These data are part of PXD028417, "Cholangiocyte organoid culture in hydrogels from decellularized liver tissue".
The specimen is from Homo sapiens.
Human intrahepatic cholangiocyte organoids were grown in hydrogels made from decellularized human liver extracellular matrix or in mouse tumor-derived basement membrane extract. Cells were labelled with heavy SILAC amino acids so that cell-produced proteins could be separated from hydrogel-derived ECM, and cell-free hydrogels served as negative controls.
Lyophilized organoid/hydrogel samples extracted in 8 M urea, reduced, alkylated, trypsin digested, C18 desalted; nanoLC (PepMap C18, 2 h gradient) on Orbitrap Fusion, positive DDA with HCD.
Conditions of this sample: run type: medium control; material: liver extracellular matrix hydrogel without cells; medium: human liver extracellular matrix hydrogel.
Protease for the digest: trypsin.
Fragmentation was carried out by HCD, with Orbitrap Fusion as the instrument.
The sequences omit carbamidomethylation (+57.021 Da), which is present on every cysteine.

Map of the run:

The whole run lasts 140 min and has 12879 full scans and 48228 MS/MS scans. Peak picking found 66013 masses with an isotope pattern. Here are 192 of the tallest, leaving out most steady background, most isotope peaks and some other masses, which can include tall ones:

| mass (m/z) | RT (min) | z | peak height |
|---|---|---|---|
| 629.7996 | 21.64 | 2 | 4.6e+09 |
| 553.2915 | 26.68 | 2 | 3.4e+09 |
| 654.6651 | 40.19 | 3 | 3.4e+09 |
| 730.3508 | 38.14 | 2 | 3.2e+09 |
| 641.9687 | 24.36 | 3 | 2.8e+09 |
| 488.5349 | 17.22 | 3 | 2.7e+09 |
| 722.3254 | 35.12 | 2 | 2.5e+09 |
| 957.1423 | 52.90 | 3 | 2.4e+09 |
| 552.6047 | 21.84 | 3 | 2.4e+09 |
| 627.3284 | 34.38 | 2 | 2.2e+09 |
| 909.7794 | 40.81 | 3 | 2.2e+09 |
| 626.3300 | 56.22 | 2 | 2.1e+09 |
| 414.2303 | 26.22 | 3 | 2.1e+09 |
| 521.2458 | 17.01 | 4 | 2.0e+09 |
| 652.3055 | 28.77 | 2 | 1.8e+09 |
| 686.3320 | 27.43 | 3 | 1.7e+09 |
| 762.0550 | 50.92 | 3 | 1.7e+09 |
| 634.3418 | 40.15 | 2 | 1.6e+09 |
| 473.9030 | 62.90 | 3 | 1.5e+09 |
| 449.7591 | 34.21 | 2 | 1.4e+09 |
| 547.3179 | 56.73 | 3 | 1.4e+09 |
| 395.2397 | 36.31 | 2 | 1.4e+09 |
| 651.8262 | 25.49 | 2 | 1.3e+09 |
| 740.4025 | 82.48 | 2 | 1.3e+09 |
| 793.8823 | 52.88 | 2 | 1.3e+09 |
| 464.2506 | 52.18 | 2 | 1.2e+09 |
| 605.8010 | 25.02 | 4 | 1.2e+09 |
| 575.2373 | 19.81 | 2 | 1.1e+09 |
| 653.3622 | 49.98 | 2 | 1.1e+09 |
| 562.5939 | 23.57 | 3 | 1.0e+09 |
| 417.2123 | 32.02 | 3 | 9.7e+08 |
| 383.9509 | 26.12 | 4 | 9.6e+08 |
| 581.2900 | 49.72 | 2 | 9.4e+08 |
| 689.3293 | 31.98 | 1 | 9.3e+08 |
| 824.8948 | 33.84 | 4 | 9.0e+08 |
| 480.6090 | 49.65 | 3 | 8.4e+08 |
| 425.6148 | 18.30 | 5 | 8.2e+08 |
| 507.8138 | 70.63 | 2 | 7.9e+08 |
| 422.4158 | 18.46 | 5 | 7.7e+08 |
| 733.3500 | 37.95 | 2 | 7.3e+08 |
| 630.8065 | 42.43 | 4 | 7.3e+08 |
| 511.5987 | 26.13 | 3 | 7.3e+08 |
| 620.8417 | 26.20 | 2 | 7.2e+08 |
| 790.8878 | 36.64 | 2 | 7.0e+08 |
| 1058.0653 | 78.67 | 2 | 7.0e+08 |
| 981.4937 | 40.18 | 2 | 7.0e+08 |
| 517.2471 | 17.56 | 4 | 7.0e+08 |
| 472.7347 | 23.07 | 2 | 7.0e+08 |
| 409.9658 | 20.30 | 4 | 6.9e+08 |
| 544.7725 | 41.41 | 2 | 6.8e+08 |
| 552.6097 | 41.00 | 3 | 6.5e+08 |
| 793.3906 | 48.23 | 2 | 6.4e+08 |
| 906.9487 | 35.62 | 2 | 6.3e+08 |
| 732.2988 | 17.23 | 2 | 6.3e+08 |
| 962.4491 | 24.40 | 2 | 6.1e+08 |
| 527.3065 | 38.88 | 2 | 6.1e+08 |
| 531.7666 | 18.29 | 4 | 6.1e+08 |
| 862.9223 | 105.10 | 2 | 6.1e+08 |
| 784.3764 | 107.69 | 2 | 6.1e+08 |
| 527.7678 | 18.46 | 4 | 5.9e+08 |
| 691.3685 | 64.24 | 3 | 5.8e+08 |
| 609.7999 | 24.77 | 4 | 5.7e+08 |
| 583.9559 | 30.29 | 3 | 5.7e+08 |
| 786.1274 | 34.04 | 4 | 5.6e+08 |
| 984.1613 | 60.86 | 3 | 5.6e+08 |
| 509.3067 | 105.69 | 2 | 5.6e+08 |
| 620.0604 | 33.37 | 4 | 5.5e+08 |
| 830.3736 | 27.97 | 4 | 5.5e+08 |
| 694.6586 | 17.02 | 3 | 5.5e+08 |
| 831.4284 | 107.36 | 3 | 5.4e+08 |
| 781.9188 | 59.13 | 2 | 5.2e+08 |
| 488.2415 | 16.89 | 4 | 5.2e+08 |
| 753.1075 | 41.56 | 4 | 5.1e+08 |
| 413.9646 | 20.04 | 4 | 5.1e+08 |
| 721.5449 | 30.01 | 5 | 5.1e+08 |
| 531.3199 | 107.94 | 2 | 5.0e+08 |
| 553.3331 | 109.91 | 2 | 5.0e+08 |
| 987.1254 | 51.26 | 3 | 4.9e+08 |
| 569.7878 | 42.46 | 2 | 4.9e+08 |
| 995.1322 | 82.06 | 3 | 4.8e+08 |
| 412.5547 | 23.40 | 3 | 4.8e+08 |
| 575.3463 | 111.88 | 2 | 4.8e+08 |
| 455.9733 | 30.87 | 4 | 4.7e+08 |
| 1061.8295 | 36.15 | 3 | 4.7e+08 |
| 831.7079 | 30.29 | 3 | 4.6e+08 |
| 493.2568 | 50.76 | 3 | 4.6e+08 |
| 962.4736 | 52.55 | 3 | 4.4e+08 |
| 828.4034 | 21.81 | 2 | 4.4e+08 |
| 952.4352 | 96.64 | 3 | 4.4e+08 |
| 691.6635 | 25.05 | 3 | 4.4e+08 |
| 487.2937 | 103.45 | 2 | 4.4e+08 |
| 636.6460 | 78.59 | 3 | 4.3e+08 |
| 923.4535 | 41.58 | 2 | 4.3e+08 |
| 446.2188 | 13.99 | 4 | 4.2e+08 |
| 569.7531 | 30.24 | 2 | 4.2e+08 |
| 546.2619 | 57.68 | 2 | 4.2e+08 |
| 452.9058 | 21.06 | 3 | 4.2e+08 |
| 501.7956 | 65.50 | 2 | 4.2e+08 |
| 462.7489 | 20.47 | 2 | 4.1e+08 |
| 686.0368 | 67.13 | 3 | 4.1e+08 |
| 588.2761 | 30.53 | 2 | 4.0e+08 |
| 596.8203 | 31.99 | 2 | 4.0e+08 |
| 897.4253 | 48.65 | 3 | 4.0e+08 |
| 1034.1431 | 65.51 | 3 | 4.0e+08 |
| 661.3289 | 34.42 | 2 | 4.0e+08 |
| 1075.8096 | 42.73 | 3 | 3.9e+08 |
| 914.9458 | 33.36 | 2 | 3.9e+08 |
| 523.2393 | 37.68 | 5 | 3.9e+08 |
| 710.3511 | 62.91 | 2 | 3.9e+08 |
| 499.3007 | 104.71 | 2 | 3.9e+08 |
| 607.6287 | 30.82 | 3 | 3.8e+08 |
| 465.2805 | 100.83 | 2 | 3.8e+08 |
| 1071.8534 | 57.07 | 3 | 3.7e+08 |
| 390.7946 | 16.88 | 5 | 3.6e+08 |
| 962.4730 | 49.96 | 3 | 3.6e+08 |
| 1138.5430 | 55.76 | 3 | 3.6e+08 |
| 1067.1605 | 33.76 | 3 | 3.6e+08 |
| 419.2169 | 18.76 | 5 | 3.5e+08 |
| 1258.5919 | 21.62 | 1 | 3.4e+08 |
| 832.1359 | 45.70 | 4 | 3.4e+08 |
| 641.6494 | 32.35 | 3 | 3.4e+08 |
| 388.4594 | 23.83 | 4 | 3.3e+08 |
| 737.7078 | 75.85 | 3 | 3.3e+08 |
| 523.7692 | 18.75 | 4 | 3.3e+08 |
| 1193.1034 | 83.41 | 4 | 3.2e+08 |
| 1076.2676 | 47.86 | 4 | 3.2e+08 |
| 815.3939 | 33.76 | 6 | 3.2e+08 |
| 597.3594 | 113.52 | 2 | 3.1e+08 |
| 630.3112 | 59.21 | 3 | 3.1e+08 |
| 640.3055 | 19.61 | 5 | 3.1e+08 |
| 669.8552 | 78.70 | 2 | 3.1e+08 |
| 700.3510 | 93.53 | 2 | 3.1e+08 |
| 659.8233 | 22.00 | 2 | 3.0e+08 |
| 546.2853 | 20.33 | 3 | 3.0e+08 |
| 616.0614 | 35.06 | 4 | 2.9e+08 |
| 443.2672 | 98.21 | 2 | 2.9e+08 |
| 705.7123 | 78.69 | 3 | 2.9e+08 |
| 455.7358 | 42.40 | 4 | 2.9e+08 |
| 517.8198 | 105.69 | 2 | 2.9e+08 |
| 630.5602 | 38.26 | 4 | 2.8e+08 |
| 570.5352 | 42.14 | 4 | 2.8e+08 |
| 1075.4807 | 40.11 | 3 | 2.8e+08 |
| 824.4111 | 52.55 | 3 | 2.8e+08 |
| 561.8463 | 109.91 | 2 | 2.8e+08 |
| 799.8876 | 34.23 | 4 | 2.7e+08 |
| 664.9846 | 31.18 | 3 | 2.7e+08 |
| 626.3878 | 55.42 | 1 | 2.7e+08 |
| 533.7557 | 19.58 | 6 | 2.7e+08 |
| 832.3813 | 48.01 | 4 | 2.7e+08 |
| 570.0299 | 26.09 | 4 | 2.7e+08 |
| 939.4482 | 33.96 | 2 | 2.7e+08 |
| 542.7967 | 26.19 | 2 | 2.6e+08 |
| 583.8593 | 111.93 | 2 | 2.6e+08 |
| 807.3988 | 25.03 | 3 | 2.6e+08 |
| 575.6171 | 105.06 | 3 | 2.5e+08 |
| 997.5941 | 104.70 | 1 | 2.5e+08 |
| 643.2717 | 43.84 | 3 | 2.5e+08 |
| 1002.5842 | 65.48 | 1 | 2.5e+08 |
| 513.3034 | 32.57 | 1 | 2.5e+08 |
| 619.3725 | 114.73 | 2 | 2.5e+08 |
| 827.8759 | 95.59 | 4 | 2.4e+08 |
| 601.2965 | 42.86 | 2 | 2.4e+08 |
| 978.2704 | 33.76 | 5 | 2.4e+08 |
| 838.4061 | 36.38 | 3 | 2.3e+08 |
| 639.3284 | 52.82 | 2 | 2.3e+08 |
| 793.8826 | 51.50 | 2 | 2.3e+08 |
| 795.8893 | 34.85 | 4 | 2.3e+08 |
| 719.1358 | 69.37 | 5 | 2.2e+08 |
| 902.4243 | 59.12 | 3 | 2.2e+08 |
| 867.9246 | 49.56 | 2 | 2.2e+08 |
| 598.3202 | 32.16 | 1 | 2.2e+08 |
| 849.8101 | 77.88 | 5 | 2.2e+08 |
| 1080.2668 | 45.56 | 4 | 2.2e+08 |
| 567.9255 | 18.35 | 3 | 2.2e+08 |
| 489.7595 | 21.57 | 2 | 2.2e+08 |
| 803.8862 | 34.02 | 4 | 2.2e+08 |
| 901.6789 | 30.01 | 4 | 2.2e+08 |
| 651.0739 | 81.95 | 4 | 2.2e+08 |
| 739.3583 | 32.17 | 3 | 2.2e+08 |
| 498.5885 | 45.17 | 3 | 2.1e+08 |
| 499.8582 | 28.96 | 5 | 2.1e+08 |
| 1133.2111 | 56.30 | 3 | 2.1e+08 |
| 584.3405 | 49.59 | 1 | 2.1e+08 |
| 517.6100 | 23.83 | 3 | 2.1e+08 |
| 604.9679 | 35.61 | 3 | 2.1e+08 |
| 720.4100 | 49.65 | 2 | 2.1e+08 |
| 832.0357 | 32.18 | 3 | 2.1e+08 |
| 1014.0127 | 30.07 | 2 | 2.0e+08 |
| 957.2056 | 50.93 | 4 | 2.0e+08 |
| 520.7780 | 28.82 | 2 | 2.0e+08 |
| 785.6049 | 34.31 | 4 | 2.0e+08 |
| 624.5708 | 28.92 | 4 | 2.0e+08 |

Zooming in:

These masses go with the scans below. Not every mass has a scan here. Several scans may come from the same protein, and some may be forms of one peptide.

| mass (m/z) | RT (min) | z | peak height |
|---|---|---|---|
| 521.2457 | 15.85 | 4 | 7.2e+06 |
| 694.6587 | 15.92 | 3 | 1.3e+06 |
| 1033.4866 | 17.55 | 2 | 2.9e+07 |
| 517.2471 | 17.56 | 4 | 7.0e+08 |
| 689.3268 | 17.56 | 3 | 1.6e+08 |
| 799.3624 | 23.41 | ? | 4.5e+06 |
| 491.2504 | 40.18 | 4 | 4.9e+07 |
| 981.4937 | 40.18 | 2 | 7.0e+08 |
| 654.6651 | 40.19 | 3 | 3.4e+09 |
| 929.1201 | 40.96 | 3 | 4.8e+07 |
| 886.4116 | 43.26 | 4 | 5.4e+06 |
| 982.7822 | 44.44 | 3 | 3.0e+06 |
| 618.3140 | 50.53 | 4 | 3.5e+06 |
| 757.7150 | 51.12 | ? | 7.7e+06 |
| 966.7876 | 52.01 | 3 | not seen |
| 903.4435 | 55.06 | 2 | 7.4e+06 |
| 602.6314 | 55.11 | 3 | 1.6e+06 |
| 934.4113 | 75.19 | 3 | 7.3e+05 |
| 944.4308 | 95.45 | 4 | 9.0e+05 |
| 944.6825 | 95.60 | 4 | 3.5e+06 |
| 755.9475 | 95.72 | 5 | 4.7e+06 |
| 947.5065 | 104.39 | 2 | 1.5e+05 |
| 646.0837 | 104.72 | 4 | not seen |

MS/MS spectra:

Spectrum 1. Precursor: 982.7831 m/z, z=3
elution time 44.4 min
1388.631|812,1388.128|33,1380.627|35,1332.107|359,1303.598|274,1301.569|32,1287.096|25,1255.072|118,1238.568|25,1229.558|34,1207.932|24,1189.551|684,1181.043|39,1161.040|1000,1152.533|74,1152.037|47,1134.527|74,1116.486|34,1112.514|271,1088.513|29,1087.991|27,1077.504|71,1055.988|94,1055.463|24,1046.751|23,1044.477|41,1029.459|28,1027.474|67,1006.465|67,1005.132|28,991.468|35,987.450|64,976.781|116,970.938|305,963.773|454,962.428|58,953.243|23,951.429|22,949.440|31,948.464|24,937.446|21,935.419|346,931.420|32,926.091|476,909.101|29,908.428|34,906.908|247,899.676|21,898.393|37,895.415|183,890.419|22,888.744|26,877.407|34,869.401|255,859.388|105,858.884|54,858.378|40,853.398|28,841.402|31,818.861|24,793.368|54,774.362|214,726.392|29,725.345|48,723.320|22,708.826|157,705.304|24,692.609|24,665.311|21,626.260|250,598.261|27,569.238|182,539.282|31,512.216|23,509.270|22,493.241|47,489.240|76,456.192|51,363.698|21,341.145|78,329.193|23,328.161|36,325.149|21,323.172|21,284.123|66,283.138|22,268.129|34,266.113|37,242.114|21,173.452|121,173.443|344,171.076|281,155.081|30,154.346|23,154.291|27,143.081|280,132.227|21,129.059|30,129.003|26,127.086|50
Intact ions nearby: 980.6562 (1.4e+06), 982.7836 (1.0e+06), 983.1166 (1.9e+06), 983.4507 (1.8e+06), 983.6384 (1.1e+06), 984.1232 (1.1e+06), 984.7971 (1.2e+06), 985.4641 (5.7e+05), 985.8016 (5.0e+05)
ID: GP[+15.9949]P[+15.9949]GPMGPP[+15.9949]GLAGPP[+15.9949]GESGREGAP[+15.9949]GAEGSP[+15.9949]GR - 70%
Marked peaks:
  127.086 GP-CO internal
  143.081 a2
  155.081 GP internal
  171.076 b2
  242.114 GAP[+15.9949] internal
  266.113 b3-H2O
  268.129 P[+15.9949]GP internal
  284.123 b3
  325.149 GPP[+15.9949]G internal
  328.161 y3-NH3
  341.145 b4
  456.192 P[+15.9949]GPMG internal
  489.240 y5
  509.270 PP[+15.9949]GLAG internal
  512.216 P[+15.9949]P[+15.9949]GPM internal
  569.238 b6
  598.261 a7
  626.260 b7
  665.311 y14^2
  705.304 b8-H2O
  708.826 y15^2
  858.378 y18^2
  858.884 y18^2 13C
  859.388 y9
  898.393 y19-NH3^2
  906.908 y19^2
  926.091 y30^3
  935.419 y20^2
  962.428 y21-NH3^2
  963.773 y31^3
  970.938 y21^2
  976.781 precursor-H2O^3
  987.450 y11
  1006.465 b11
  1027.474 y22^2
  1044.477 b23^2
  1055.988 y23^2
  1077.504 b12
  1112.514 y24^2
  1116.486 y12
  1134.527 b13
  1152.037 y25-H2O^2
  1152.533 y25-NH3^2
  1161.040 y25^2
  1181.043 y26-NH3^2
  1189.551 y26^2
  1229.558 b27^2
  1255.072 y27^2
  1301.569 b29^2
  1303.598 y28^2
  1332.107 y29^2
  1388.631 y30^2

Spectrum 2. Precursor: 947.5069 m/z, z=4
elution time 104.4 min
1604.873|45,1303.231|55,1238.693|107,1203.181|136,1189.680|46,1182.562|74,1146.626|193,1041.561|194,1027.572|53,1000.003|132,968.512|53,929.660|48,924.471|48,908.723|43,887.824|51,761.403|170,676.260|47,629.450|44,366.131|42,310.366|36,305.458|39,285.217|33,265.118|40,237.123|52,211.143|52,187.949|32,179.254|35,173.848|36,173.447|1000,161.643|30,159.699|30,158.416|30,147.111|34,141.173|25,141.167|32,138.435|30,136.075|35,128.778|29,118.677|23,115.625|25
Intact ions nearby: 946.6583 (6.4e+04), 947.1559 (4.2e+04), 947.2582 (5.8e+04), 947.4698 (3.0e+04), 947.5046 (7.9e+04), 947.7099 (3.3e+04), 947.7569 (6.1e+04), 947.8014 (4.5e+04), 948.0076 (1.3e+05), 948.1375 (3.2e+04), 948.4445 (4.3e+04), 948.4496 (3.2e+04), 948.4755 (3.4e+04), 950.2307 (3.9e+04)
ID: DTRLSAEDLVLEGAGLRVSVPLIAQGNSYPSETTVK at M+1 - 90%
Marked peaks:
  136.075 imm Y
  147.111 y1
  761.403 y7
  887.824 b26^3
  924.471 y8
  1041.561 b20^2
  1146.626 b22^2
  1182.562 y11
  1203.181 b23^2
  1238.693 b24^2

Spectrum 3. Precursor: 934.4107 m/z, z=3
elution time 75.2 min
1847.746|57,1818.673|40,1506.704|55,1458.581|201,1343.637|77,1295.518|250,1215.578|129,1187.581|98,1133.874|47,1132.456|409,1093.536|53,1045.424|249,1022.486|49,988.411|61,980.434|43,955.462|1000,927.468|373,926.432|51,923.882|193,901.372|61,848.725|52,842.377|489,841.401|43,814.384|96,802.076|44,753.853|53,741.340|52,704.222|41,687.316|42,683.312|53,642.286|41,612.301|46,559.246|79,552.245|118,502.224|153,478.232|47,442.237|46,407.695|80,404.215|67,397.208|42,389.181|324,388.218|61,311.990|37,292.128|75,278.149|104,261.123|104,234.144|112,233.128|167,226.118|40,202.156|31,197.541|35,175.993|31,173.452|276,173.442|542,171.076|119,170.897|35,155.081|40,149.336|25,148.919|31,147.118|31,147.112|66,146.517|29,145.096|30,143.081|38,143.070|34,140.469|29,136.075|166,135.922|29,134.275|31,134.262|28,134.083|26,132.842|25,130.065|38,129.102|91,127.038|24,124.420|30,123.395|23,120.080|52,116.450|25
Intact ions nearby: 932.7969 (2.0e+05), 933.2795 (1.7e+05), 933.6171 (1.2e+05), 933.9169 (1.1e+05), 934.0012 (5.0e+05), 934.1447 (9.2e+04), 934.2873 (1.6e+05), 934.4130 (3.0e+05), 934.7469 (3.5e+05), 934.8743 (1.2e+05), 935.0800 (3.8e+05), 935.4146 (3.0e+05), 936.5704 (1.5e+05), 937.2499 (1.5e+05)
ID: TREDGPWIPYQYYSGSCENTYSK - 99%
Marked peaks:
  129.102 y1-H2O
  136.075 imm Y
  147.112 y1
  155.081 GP internal
  233.128 PY-CO internal
  234.144 y2
  261.123 PY internal
  292.128 YQ internal
  389.181 PYQ internal
  397.208 y3
  478.232 b8^2
  502.224 b4
  552.245 PYQY internal
  559.246 b5
  612.301 y5
  741.340 y6
  753.853 b12^2
  814.384 a7
  842.377 b7
  901.372 y7
  923.882 y15^2
  927.468 a8
  955.462 b8
  988.411 y8
  1045.424 y9
  1132.456 y10
  1187.581 a10
  1215.578 b10
  1295.518 y11
  1343.637 b11
  1458.581 y12
  1506.704 b12

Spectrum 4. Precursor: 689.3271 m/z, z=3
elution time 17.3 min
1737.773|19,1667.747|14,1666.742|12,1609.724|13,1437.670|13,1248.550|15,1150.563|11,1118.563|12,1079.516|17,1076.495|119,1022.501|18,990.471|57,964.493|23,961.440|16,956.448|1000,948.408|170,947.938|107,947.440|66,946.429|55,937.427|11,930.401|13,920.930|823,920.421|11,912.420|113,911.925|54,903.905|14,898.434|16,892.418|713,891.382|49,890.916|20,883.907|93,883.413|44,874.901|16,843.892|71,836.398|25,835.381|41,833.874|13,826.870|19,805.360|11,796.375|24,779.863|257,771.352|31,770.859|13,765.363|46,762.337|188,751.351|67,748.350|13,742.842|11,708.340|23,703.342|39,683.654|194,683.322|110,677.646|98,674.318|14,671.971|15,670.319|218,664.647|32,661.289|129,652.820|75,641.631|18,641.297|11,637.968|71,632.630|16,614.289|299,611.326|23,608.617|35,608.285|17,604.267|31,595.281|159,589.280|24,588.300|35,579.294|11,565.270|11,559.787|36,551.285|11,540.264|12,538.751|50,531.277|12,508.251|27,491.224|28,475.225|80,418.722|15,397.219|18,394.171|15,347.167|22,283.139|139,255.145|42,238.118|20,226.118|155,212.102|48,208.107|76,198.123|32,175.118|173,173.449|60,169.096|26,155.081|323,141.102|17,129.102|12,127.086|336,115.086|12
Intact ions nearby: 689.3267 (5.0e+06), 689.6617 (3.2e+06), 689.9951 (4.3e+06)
ID: GPAGPQGPRGDKGETGEQGDR - 99%
Marked peaks:
  127.086 a2
  141.102 PA-CO internal
  155.081 b2
  169.096 PA internal
  175.118 y1
  198.123 a3
  208.107 b3-H2O
  226.118 b3
  238.118 y4^2
  255.145 a4
  283.139 b4
  347.167 y3
  475.225 y4
  491.224 b6-NH3
  508.251 b6
  538.751 y10^2
  559.787 b12^2
  565.270 b7
  579.294 b13-H2O^2
  588.300 b13^2
  604.267 y5
  611.326 PRGDKG internal
  614.289 y18^3
  637.968 y19^3
  652.820 b14^2
  661.289 y6
  670.319 y20^3
  683.322 precursor-H2O^3
  683.654 precursor-NH3^3
  703.342 b15^2
  742.842 y14-NH3^2
  751.351 y14^2
  762.337 y7
  770.859 y15-H2O^2
  771.352 y15-NH3^2
  779.863 y15^2
  796.375 b17^2
  835.381 y16-NH3^2
  843.892 y16^2
  883.413 y17-H2O^2
  883.907 y17-NH3^2
  891.382 y8
  892.418 y17^2
  911.925 y18-H2O^2
  912.420 y18-NH3^2
  920.930 y18^2
  937.427 b20-H2O^2
  946.429 b20^2
  947.440 y19-H2O^2
  947.938 y19-NH3^2
  948.408 y9
  956.448 y19^2
  990.471 b11
  1076.495 y10
  1118.563 b12
  1248.550 y12

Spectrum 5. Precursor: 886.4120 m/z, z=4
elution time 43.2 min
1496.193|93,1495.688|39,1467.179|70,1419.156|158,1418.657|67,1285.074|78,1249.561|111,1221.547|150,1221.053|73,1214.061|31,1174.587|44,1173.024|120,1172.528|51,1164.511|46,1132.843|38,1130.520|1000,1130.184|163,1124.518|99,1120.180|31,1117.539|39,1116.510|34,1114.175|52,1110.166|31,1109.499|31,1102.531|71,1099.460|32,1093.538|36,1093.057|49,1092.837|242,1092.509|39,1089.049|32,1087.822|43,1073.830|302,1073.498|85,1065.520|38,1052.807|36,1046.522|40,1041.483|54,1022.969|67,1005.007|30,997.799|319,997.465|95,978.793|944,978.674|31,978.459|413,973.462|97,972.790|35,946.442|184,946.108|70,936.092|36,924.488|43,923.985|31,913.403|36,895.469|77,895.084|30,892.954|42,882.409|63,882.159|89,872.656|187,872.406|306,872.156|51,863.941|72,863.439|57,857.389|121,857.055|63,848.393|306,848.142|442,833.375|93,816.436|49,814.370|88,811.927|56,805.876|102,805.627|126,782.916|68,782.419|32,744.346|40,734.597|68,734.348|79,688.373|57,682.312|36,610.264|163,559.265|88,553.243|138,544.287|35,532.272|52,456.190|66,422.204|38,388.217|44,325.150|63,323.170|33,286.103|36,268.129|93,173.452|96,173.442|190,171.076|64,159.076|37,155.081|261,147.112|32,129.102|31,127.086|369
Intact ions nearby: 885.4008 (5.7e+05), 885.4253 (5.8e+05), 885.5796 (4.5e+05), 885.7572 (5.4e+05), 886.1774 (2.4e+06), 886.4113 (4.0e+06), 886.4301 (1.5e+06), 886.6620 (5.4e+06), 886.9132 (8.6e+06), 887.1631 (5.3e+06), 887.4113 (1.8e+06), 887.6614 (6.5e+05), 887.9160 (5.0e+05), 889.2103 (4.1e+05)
ID: GPP[+15.9949]GPMGPPGLAGPP[+15.9949]GESGREGAP[+15.9949]GAEGSP[+15.9949]GRDGSP[+15.9949]GAK - 35%
Marked peaks:
  127.086 a2
  129.102 y1-H2O
  147.112 y1
  155.081 b2
  268.129 b3
  325.150 b4
  388.217 y4
  422.204 b5
  456.190 P[+15.9949]GPMG internal
  532.272 y6
  553.243 b6
  559.265 y12^2
  610.264 b7
  682.312 y22^3
  744.346 y16^2
  814.370 y26^3
  833.375 y27^3
  857.055 y28^3
  857.389 y28^3 13C
  872.156 y38^4
  882.159 precursor-NH3^4
  882.409 precursor-NH3^4 13C
  946.108 y31^3
  946.442 y31^3 13C
  973.462 y10
  978.459 y32^3
  978.793 y32^3 13C
  997.465 y33^3
  997.799 y33^3 13C
  1022.969 y22^2
  1073.498 y35^3
  1073.830 y35^3 13C
  1092.509 y36^3
  1102.531 b13
  1130.184 y37^3
  1132.843 b38^3
  1172.528 y25^2
  1173.024 y25^2 13C
  1221.053 y26^2
  1221.547 y26^2 13C
  1249.561 y27^2
  1285.074 y28^2
  1418.657 y31^2
  1419.156 y31^2 13C
  1467.179 y32^2
  1495.688 y33^2
  1496.193 y33^2 13C

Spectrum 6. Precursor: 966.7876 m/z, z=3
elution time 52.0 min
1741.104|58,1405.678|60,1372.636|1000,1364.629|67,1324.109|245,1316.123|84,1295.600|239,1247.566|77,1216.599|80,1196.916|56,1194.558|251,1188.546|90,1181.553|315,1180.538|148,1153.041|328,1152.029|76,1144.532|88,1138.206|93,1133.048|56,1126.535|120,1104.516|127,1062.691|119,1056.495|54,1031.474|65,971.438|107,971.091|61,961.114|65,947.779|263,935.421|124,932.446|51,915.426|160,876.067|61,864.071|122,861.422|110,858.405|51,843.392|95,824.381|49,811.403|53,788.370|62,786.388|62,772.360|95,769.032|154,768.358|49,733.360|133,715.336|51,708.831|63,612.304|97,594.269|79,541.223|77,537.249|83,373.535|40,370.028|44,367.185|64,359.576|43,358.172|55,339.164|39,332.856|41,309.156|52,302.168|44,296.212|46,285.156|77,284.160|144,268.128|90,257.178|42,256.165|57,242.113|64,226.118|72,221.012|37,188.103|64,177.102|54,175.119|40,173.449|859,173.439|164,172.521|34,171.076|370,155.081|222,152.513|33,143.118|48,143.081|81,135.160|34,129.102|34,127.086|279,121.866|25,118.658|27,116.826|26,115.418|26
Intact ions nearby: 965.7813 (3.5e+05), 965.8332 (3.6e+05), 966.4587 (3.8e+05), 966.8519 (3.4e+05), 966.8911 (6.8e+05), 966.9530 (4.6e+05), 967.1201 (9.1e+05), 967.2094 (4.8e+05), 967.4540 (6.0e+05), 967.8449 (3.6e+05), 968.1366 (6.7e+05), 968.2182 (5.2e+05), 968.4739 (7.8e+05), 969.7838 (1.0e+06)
ID: GPPGPMGPPGLAGP[+15.9949]P[+15.9949]GESGREGAP[+15.9949]GAEGSPGR - 10% / GPPGPMGPPGLAGP[+15.9949]P[+15.9949]GESGREGAPGAEGSP[+15.9949]GR - 10% / GPPGPMGPPGLAGPP[+15.9949]GESGREGAP[+15.9949]GAEGSP[+15.9949]GR - 5%
These differ only in where the modification sits.
Marked peaks for the first candidate:
  127.086 a2
  155.081 b2
  175.119 y1
  242.113 AGP[+15.9949] internal
  309.156 b4
  537.249 b6
  594.269 b7
  788.370 b9
  843.392 y9
  915.426 y30^3
  935.421 y20^2
  947.779 y31^3
  961.114 precursor-NH3^3
  1104.516 y24^2
  1144.532 y25-NH3^2
  1153.041 y25^2
  1181.553 y26^2
  1295.600 y28^2
  1324.109 y29^2
  1372.636 y30^2

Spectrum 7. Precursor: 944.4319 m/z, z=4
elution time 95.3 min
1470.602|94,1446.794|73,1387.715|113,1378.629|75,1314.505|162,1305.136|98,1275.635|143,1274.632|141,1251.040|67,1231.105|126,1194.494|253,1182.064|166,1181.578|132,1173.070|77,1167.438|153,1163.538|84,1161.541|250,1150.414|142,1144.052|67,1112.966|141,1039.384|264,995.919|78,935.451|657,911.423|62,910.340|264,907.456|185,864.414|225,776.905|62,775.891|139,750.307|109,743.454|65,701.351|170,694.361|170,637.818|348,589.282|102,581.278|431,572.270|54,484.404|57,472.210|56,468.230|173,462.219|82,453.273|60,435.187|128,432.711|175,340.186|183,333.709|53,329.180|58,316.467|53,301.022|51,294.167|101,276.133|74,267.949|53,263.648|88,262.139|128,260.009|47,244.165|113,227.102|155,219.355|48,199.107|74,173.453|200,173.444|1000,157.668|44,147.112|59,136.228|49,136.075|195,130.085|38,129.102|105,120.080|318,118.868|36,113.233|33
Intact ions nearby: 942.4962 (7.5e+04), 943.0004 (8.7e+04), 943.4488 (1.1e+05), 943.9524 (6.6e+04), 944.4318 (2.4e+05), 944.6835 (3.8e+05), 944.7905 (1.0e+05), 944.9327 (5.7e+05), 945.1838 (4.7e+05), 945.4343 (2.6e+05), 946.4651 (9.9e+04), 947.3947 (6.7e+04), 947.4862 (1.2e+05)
ID: RHPYFYAPELLYYANKYN[+0.9840]GVFQECCQAEDK - 75% / RHPYFYAPELLYYAN[+0.9840]KYNGVFQECCQAEDK - 25%
These differ only in where the modification sits.
Marked peaks for the first candidate:
  120.080 imm F
  129.102 y1-H2O
  130.085 y1-NH3
  136.075 imm Y
  147.112 y1
  199.107 PE-CO internal
  227.102 PE internal
  262.139 y2
  276.133 FQ internal
  294.167 b2
  340.186 PEL internal
  432.711 b6^2
  435.187 YN[+0.9840]GV internal
  453.273 PELL internal
  462.219 y4
  468.230 b7^2
  572.270 y5-H2O
  581.278 b9^2
  637.818 b10^2
  694.361 b11^2
  701.351 b5
  750.307 y6
  775.891 b12^2
  864.414 b6
  907.456 a7
  910.340 y7
  935.451 b7
  995.919 y16^2
  1039.384 y8
  1112.966 y18^2
  1144.052 b18-H2O^2
  1150.414 y9-NH3
  1161.541 b9
  1167.438 y9
  1181.578 b19^2
  1194.494 y19^2
  1231.105 b20^2
  1251.040 y20^2
  1274.632 b10
  1275.635 b10 13C
  1314.505 y10
  1387.715 b11
  1470.602 y12

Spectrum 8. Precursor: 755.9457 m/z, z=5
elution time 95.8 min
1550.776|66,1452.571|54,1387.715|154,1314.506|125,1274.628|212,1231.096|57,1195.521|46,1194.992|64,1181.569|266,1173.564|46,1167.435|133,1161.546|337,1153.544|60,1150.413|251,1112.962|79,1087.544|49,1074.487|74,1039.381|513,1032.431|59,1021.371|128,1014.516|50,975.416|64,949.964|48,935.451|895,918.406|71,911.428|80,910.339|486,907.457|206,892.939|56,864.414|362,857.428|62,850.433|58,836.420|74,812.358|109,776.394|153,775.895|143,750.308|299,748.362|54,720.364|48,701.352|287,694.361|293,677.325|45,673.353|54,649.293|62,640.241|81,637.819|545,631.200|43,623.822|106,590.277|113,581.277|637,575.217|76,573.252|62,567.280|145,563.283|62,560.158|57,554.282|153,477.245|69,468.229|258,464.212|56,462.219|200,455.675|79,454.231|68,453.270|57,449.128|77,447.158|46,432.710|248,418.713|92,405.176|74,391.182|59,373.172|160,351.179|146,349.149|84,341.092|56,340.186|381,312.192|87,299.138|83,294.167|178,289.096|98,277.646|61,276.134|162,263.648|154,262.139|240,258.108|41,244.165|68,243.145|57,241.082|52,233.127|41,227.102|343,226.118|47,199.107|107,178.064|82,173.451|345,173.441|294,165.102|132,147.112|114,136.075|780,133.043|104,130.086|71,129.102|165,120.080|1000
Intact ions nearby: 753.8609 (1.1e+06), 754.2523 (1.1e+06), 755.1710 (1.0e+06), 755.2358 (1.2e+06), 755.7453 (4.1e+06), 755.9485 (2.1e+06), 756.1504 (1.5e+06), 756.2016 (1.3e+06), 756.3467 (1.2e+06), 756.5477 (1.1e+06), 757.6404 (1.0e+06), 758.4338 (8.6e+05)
ID: RHPYFYAPELLYYANKYN[+0.9840]GVFQECCQAEDK at M+1 - 85%
Marked peaks:
  120.080 imm F
  129.102 y1-H2O
  130.086 y1-NH3
  133.043 imm C(cam)
  136.075 imm Y
  147.112 y1
  199.107 PE-CO internal
  227.102 PE internal
  243.145 NK internal
  258.108 QE internal
  262.139 y2
  276.134 FQ internal
  277.646 b4^2
  289.096 CQ internal
  294.167 b2
  340.186 PEL internal
  349.149 YAN internal
  351.179 b5^2
  373.172 y3-H2O
  391.182 y3
  405.176 FQE internal
  432.710 b6^2
  447.158 y7-NH3^2
  449.128 CCQ internal
  453.270 PELL internal
  455.675 y7^2
  462.219 y4
  464.212 KYN[+0.9840]G internal
  468.229 b7^2
  477.245 YANK internal
  554.282 b4
  573.252 y5-NH3
  575.217 y9-H2O^2
  581.277 b9^2
  590.277 y5
  637.819 b10^2
  673.353 a5
  694.361 b11^2
  701.352 b5
  750.308 y6
  775.895 b12^2
  776.394 b12^2 13C
  836.420 a6
  857.428 b13^2
  864.414 b6
  892.939 b14^2
  907.457 a7
  910.339 y7
  935.451 b7
  949.964 b15^2
  1021.371 y8-H2O
  1039.381 y8
  1074.487 y26^3
  1112.962 y18^2
  1150.413 y9-NH3
  1161.546 b9
  1167.435 y9
  1181.569 b19^2
  1231.096 b20^2
  1274.628 b10
  1314.506 y10
  1387.715 b11
  1550.776 b12

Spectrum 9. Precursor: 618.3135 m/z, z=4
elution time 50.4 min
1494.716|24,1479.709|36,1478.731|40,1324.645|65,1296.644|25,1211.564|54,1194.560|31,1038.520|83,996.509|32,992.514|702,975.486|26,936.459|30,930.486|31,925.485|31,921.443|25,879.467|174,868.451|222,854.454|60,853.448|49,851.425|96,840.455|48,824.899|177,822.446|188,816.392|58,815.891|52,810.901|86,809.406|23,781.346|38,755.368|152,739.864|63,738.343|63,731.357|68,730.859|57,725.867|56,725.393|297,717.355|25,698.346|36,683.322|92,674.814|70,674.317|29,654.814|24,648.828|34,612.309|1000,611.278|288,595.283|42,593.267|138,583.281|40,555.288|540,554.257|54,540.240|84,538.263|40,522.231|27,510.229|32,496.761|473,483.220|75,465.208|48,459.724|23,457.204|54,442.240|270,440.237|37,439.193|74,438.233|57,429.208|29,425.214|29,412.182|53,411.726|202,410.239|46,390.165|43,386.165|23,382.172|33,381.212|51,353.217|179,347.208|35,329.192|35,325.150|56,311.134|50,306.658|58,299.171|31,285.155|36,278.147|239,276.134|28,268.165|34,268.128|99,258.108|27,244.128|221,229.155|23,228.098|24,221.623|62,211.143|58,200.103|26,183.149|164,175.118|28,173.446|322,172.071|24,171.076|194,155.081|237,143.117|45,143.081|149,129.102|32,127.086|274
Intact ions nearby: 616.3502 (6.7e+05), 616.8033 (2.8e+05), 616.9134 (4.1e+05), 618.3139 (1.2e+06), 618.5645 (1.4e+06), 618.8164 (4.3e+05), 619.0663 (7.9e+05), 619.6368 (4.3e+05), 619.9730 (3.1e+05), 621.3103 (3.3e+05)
ID: GPP[+15.9949]GSAGAP[+15.9949]GKDGLNGLP[+15.9949]GPIGP[+15.9949]P[+15.9949]GPR - 65%
Marked peaks:
  127.086 a2
  143.081 P[+15.9949]G-CO internal
  155.081 b2
  171.076 P[+15.9949]G internal
  172.071 NG internal
  175.118 y1
  183.149 PI-CO internal
  200.103 AGA internal
  211.143 PI internal
  221.623 y4^2
  244.128 KD internal
  258.108 P[+15.9949]GS internal
  268.128 b3
  268.165 GPI internal
  278.147 y5^2
  285.155 GLN internal
  299.171 P[+15.9949]GK internal
  306.658 y6^2
  325.150 b4
  329.192 y3
  381.212 LP[+15.9949]GP internal
  386.165 P[+15.9949]GSAG internal
  411.726 y8^2
  412.182 b5
  425.214 y4-NH3
  438.233 P[+15.9949]GPIG internal
  440.237 y9^2
  442.240 y4
  457.204 P[+15.9949]GSAGA internal
  465.208 b6-H2O
  483.220 b6
  496.761 y10^2
  522.231 b7-H2O
  538.263 y5-NH3
  540.240 b7
  555.288 y5
  583.281 a8
  593.267 b8-H2O
  595.283 y6-NH3
  611.278 b8
  612.309 y6
  654.814 b15^2
  674.317 b16-H2O^2
  674.814 b16-NH3^2
  683.322 b16^2
  725.393 y7
  730.859 b17-H2O^2
  731.357 b17-NH3^2
  739.864 b17^2
  781.346 b10
  815.891 b19-H2O^2
  816.392 b19-NH3^2
  822.446 y8
  824.899 b19^2
  879.467 y9
  930.486 y19^2
  975.486 y10-NH3
  992.514 y10
  1478.731 b17

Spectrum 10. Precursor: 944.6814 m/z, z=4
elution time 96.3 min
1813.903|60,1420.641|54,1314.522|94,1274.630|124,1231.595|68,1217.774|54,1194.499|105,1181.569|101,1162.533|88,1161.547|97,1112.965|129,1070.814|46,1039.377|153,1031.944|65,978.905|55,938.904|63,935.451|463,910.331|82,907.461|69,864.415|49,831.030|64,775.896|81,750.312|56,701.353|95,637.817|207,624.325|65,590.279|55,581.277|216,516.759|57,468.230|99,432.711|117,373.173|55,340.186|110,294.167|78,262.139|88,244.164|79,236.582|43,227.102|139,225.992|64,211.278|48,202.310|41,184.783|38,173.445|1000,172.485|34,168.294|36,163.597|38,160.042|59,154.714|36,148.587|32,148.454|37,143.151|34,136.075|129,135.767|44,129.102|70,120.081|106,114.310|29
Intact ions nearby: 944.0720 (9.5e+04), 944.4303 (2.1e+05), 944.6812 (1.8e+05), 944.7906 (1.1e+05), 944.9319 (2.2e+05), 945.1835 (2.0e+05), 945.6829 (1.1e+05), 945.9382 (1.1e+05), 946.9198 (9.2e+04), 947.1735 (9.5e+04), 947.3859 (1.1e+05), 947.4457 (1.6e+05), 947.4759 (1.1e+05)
ID: RHPYFYAPELLYYANKYN[+0.9840]GVFQECCQAEDK at M+1 - 80% / RHPYFYAPELLYYAN[+0.9840]KYNGVFQECCQAEDK at M+1 - 10%
Marked peaks for the first candidate:
  120.081 imm F
  129.102 y1-H2O
  136.075 imm Y
  227.102 PE internal
  262.139 y2
  294.167 b2
  340.186 PEL internal
  373.173 y3-H2O
  432.711 b6^2
  468.230 b7^2
  516.759 b8^2
  581.277 b9^2
  590.279 y5
  637.817 b10^2
  701.353 b5
  750.312 y6
  775.896 b12^2
  864.415 b6
  907.461 a7
  910.331 y7
  935.451 b7
  938.904 y15^2
  1039.377 y8
  1112.965 y18^2
  1161.547 b9
  1181.569 b19^2
  1194.499 y19^2
  1274.630 b10
  1314.522 y10
  1420.641 y23^2

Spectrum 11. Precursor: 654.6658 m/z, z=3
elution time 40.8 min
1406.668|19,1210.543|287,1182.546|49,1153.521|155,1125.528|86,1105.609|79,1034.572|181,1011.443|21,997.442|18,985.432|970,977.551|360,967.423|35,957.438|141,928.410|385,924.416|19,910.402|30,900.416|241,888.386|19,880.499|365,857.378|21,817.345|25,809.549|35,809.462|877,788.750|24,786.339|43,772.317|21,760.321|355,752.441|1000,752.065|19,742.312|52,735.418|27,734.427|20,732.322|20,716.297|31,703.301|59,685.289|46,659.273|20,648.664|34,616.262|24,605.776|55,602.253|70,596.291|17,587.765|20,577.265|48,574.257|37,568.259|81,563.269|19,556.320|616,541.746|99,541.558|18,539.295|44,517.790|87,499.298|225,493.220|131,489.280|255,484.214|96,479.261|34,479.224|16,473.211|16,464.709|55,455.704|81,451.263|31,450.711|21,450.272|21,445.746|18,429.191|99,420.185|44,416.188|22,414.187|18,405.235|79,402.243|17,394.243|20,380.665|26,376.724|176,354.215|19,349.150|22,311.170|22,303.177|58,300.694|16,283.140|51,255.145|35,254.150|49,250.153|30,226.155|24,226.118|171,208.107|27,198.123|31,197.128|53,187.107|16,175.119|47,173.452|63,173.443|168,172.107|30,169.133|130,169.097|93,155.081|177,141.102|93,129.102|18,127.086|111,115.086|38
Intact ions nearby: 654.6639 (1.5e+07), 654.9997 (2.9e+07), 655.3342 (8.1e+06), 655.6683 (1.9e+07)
ID: SGDRGETGPAGPAGPVGPVGAR - 99%
Marked peaks:
  127.086 GP-CO internal
  141.102 PA-CO internal
  155.081 GP internal
  169.097 PA internal
  169.133 PV-CO internal
  175.119 y1
  197.128 PV internal
  226.118 GPA internal
  250.153 y5^2
  254.150 GPV internal
  283.140 GPAG internal
  303.177 y3
  311.170 GPVG internal
  376.724 y8^2
  380.665 b8^2
  402.243 y4
  405.235 y9^2
  416.188 b4
  420.185 b9-H2O^2
  429.191 b9^2
  450.272 PVGPV internal
  455.704 b10-H2O^2
  464.709 b10^2
  473.211 b5
  479.261 PAGPVG internal
  484.214 b11-H2O^2
  489.280 y11^2
  493.220 b11^2
  499.298 y5
  517.790 y12^2
  539.295 y6-NH3
  541.746 b12^2
  556.320 y6
  568.259 b13-H2O^2
  574.257 a6
  577.265 b13^2
  602.253 b6
  605.776 b14^2
  648.664 precursor-H2O^3
  685.289 b7-H2O
  703.301 b7
  732.322 a8
  735.418 y8-NH3
  742.312 b8-H2O
  752.441 y8
  760.321 b8
  809.462 y9
  857.378 b9
  880.499 y10
  900.416 a10
  910.402 b10-H2O
  928.410 b10
  957.438 a11
  967.423 b11-H2O
  977.551 y11
  985.432 b11
  1034.572 y12
  1105.609 y13
  1125.528 a13
  1153.521 b13
  1182.546 a14
  1210.543 b14
  1406.668 b16

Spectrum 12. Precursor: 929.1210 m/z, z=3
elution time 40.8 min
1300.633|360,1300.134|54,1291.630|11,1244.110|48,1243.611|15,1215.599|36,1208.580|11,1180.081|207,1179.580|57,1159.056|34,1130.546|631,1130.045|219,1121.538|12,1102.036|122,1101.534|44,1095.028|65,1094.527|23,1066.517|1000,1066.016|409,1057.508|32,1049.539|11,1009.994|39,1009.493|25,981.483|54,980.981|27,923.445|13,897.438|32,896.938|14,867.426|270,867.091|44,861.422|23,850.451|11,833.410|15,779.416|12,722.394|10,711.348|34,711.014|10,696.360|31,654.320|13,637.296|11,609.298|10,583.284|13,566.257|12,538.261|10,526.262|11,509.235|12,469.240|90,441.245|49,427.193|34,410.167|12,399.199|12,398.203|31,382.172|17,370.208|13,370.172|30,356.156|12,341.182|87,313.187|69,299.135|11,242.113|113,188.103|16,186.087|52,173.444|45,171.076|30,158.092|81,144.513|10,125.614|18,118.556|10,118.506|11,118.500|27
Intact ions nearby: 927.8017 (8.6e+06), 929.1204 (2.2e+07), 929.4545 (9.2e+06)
ID: NALFCLDSAWKSAKEGSQGSHVYTK at M+1 - 55%
Marked peaks:
  158.092 a2
  186.087 b2
  696.360 y13^2
  861.422 b15^2
  867.091 y23^3
  867.426 y23^3 13C
  896.938 y16^2
  897.438 y16^2 13C
  1243.611 y22^2
  1244.110 y22^2 13C
  1291.630 y23-NH3^2
  1300.134 y23^2
  1300.633 y23^2 13C

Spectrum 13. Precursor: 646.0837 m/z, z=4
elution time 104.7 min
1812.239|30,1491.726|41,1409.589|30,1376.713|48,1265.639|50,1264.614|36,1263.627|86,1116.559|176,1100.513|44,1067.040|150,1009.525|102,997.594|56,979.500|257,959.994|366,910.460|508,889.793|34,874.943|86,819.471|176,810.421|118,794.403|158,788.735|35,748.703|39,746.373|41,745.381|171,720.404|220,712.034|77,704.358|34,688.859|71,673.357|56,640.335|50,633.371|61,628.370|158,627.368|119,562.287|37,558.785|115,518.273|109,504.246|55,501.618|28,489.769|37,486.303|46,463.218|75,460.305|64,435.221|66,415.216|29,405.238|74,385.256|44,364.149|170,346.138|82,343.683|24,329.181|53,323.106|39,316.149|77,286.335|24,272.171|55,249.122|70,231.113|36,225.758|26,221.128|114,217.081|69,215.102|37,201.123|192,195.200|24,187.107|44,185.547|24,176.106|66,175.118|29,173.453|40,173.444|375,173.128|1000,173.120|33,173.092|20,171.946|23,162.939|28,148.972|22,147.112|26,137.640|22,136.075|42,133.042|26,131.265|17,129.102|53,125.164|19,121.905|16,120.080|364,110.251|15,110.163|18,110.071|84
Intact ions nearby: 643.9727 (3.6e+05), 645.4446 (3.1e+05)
ID: SLFTDVVAEKDLFHCVSFTLPR - 99%
Marked peaks:
  110.071 imm H
  120.080 imm F
  133.042 imm C(cam)
  173.128 a2
  175.118 y1
  187.107 VS internal
  201.123 b2
  215.102 DV internal
  217.081 TD internal
  221.128 FT-CO internal
  231.113 FT-H2O internal
  249.122 FT internal
  272.171 y2
  316.149 TDV internal
  329.181 AEK internal
  346.138 FTD-H2O internal
  364.149 FTD internal
  385.256 y3
  415.216 TDVV internal
  435.221 VSFT internal
  463.218 FTDV internal
  486.303 y4
  558.785 y9^2
  633.371 y5
  640.335 y16^3
  673.357 y17^3
  688.859 y11^2
  720.404 y6
  745.381 y19^3
  746.373 y12^2
  794.403 y20^3
  810.421 y13^2
  819.471 y7
  874.943 y14^2
  910.460 y15^2
  959.994 y16^2
  979.500 y8
  1009.525 y17^2
  1067.040 y18^2
  1116.559 y9
  1263.627 y10
  1376.713 y11
  1491.726 y12

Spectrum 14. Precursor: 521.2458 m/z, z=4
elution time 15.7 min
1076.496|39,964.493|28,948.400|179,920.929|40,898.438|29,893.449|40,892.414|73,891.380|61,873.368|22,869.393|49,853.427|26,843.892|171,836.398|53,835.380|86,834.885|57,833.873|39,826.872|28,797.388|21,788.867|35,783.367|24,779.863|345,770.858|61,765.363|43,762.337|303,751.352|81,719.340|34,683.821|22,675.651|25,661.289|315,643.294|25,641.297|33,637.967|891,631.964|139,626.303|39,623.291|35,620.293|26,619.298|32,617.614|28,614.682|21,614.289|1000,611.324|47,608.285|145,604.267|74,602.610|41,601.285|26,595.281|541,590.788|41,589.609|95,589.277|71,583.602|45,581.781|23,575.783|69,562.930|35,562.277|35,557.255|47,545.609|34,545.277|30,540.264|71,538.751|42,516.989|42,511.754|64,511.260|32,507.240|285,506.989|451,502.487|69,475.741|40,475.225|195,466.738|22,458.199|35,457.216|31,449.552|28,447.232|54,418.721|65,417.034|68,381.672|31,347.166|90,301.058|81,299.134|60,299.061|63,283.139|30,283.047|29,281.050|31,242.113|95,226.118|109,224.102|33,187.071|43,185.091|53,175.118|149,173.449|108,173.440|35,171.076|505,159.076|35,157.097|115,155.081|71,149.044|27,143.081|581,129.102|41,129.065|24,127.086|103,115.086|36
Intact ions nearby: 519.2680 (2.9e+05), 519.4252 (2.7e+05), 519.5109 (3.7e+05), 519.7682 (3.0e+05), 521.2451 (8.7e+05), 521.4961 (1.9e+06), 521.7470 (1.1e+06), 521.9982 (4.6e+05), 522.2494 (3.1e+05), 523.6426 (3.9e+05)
Relative to scan 4, this peptide measures about 15.99 Da heavier. The peaks in common include that scan's y10^2, y14^2, y15^2, y16^2, y17^2, y18^2, y18^3 and y19^3. Shifted by that mass, divided by the ion's charge: scan 4's b2 to 171.076, b3 to 242.113, b4 to 299.134, y20^3 to 675.651.
ID: GP[+15.9949]AGPQGPRGDKGETGEQGDR - 70%
Marked peaks:
  127.086 GP-CO internal
  129.065 AG internal
  143.081 a2
  155.081 GP internal
  157.097 P[+15.9949]A-CO internal
  159.076 TG internal
  171.076 b2
  175.118 y1
  185.091 P[+15.9949]A internal
  187.071 GE internal
  224.102 b3-H2O
  226.118 PQ internal
  242.113 b3
  283.139 GPQ internal
  299.134 b4
  347.166 y3
  381.672 y7^2
  457.216 y4-H2O
  458.199 y4-NH3
  475.225 y4
  506.989 y20^4
  507.240 y20^4 13C
  516.989 precursor-NH3^4
  538.751 y10^2
  562.930 y16^3
  595.281 y17^3
  604.267 y5
  611.324 PRGDKG internal
  614.289 y18^3
  637.967 y19^3
  661.289 y6
  675.651 y20^3
  751.352 y14^2
  762.337 y7
  770.858 y15-H2O^2
  779.863 y15^2
  834.885 y16-H2O^2
  835.380 y16-NH3^2
  843.892 y16^2
  873.368 y8-H2O
  891.380 y8
  892.414 y17^2
  920.929 y18^2
  948.400 y9
  1076.496 y10

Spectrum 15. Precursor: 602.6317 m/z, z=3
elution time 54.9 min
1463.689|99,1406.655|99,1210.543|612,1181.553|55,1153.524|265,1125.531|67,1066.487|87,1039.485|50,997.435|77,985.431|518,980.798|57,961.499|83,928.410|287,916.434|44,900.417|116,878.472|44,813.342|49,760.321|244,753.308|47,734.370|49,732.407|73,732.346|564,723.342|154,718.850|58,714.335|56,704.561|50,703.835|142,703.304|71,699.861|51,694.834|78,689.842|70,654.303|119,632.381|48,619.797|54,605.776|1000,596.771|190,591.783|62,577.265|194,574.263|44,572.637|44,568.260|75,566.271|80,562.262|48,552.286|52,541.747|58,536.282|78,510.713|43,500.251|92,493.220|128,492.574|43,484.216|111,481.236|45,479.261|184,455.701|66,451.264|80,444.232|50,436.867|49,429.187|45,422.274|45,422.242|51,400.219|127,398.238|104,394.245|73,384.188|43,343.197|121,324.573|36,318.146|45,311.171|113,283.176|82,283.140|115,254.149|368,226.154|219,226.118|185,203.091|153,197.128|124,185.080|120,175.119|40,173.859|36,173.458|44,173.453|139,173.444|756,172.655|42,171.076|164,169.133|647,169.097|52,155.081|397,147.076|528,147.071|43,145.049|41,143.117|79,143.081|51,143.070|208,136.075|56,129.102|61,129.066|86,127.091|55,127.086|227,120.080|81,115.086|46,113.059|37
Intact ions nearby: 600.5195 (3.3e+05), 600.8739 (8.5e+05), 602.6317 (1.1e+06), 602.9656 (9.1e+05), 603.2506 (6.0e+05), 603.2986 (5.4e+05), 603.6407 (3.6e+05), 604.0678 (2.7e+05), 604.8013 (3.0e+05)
Against scan 11, this peptide measures about 156.10 Da lighter. Shared peaks include scan 11's b11, b11^2, b12^2, b13, b13^2, b14, b14^2 and b16. Moved by the same mass: scan 11's y3 to 147.076 (y2 here), y5 to 343.197 (y4 here), y6 to 400.219 (y5 here), y12 to 878.472 (y11 here).
ID: SGDRGETGPAGPAGPVGPVGA - 99%
Marked peaks:
  127.086 GP-CO internal
  129.066 y2-H2O
  147.076 y2
  155.081 GP internal
  169.097 PA internal
  169.133 PV-CO internal
  197.128 PV internal
  226.118 GPA internal
  254.149 GPV internal
  283.140 GPAG internal
  311.171 GPVG internal
  343.197 y4
  400.219 y5
  422.242 PAGPV internal
  429.187 b9^2
  455.701 b10-H2O^2
  479.261 PAGPVG internal
  484.216 b11-H2O^2
  493.220 b11^2
  541.747 b12^2
  568.260 b13-H2O^2
  577.265 b13^2
  596.771 b14-H2O^2
  605.776 b14^2
  654.303 b15^2
  694.834 b16-H2O^2
  703.304 b7
  703.835 b16^2
  723.342 b17-H2O^2
  732.346 b17^2
  760.321 b8
  878.472 y11
  900.417 a10
  928.410 b10
  985.431 b11
  1125.531 a13
  1153.524 b13
  1210.543 b14
  1406.655 b16
  1463.689 b17

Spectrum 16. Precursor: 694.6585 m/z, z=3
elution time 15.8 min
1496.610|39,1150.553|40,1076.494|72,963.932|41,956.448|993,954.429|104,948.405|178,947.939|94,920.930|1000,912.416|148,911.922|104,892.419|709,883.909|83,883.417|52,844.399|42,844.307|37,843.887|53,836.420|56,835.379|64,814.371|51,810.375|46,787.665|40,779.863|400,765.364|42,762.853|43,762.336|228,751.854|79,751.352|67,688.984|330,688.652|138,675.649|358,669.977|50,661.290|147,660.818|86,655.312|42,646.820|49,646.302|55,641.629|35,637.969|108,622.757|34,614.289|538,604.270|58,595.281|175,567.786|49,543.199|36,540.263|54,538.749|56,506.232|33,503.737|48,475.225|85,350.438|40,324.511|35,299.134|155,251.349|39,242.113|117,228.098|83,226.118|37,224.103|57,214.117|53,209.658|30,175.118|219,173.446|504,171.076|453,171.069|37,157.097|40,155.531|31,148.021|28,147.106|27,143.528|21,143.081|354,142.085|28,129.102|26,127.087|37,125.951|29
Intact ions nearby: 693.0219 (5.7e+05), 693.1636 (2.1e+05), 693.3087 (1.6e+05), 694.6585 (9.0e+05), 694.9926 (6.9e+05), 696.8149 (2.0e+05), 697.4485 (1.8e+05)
Compared with scan 4, this peptide measures about 15.99 Da heavier. The peaks in common include that scan's y14^2, y15^2, y16^2, y17^2, y18^2, y18^3, y19^2 and y19^3. Shifted by that mass, divided by the ion's charge: scan 4's b2 to 171.076, b3 to 242.113, b4 to 299.134, b12^2 to 567.786, b14^2 to 660.818.
ID: GP[+15.9949]AGPQGPRGDKGETGEQGDR - 75%
Marked peaks:
  143.081 a2
  171.076 b2
  175.118 y1
  214.117 a3
  224.103 b3-H2O
  226.118 PQ internal
  242.113 b3
  299.134 b4
  475.225 y4
  503.737 b11^2
  506.232 b6-H2O
  538.749 y10^2
  567.786 b12^2
  604.270 y5
  614.289 y18^3
  637.969 y19^3
  660.818 b14^2
  661.290 y6
  675.649 y20^3
  688.652 precursor-H2O^3
  688.984 precursor-NH3^3
  751.352 y14^2
  751.854 y14^2 13C
  762.336 y7
  779.863 y15^2
  835.379 y16-NH3^2
  843.887 y16^2
  883.417 y17-H2O^2
  883.909 y17-NH3^2
  892.419 y17^2
  911.922 y18-H2O^2
  912.416 y18-NH3^2
  920.930 y18^2
  947.939 y19-NH3^2
  948.405 y9
  954.429 b20^2
  956.448 y19^2
  1076.494 y10

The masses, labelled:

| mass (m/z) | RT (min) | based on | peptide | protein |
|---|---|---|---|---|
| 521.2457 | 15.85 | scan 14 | GP[+15.9949]AGPQGPRGDKGETGEQGDR (uncertain) | COL1A1, if the peptide is right |
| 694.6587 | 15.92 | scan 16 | GP[+15.9949]AGPQGPRGDKGETGEQGDR (uncertain) | COL1A1, if the peptide is right |
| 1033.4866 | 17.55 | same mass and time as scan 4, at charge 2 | GPAGPQGPRGDKGETGEQGDR | COL1A1 |
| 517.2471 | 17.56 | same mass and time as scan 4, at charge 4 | GPAGPQGPRGDKGETGEQGDR | COL1A1 |
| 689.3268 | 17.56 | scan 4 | GPAGPQGPRGDKGETGEQGDR | COL1A1 |
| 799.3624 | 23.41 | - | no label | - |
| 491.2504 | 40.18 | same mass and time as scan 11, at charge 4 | SGDRGETGPAGPAGPVGPVGAR | COL1A1 |
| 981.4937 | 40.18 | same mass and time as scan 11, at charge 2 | SGDRGETGPAGPAGPVGPVGAR | COL1A1 |
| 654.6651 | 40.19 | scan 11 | SGDRGETGPAGPAGPVGPVGAR | COL1A1 |
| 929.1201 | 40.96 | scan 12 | NALFCLDSAWKSAKEGSQGSHVYTK at M+1 (uncertain) | A2M of Bos taurus, a contaminant, if the peptide is right |
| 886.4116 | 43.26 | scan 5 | GPP[+15.9949]GPMGPPGLAGPP[+15.9949]GESGREGAP[+15.9949]GAEGSP[+15.9949]GRDGSP[+15.9949]GAK (only a guess) | COL1A1, if the peptide is right |
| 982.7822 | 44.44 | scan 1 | GP[+15.9949]P[+15.9949]GPMGPP[+15.9949]GLAGPP[+15.9949]GESGREGAP[+15.9949]GAEGSP[+15.9949]GR (uncertain) | COL1A1, if the peptide is right |
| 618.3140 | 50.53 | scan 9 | GPP[+15.9949]GSAGAP[+15.9949]GKDGLNGLP[+15.9949]GPIGP[+15.9949]P[+15.9949]GPR (uncertain) | COL1A1, if the peptide is right |
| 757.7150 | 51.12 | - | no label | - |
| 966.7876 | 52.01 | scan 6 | GPPGPMGPPGLAGP[+15.9949]P[+15.9949]GESGREGAP[+15.9949]GAEGSPGR (only a guess) | COL1A1, if the peptide is right |
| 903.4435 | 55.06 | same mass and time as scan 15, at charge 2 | SGDRGETGPAGPAGPVGPVGA | COL1A1 |
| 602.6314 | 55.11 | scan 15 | SGDRGETGPAGPAGPVGPVGA | COL1A1 |
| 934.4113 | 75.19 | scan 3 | TREDGPWIPYQYYSGSCENTYSK | LAMC1 |
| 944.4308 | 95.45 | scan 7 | RHPYFYAPELLYYANKYN[+0.9840]GVFQECCQAEDK (site uncertain) | ALB of Bos taurus, a contaminant |
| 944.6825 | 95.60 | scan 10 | RHPYFYAPELLYYANKYN[+0.9840]GVFQECCQAEDK at M+1 (uncertain) | ALB of Bos taurus, a contaminant |
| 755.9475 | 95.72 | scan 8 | RHPYFYAPELLYYANKYN[+0.9840]GVFQECCQAEDK at M+1 | ALB of Bos taurus, a contaminant |
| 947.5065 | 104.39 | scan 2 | DTRLSAEDLVLEGAGLRVSVPLIAQGNSYPSETTVK at M+1 | LAMC1 |
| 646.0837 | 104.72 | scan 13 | SLFTDVVAEKDLFHCVSFTLPR | A2M of Bos taurus, a contaminant |

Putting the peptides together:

- Scans 2 and 3: 2 peptides of Laminin subunit gamma-1 (LAMC1, P11047). These scans cover residues 166-188 and 587-622 of its 1609 residues.
- Scans 4, 11 and 15: 3 peptides of Collagen alpha-1(I) chain (COL1A1, P02452). These scans cover residues 1063-1105 of its 1464 residues. Scans 1, 5, 6, 9, 14 and 16 may belong here too.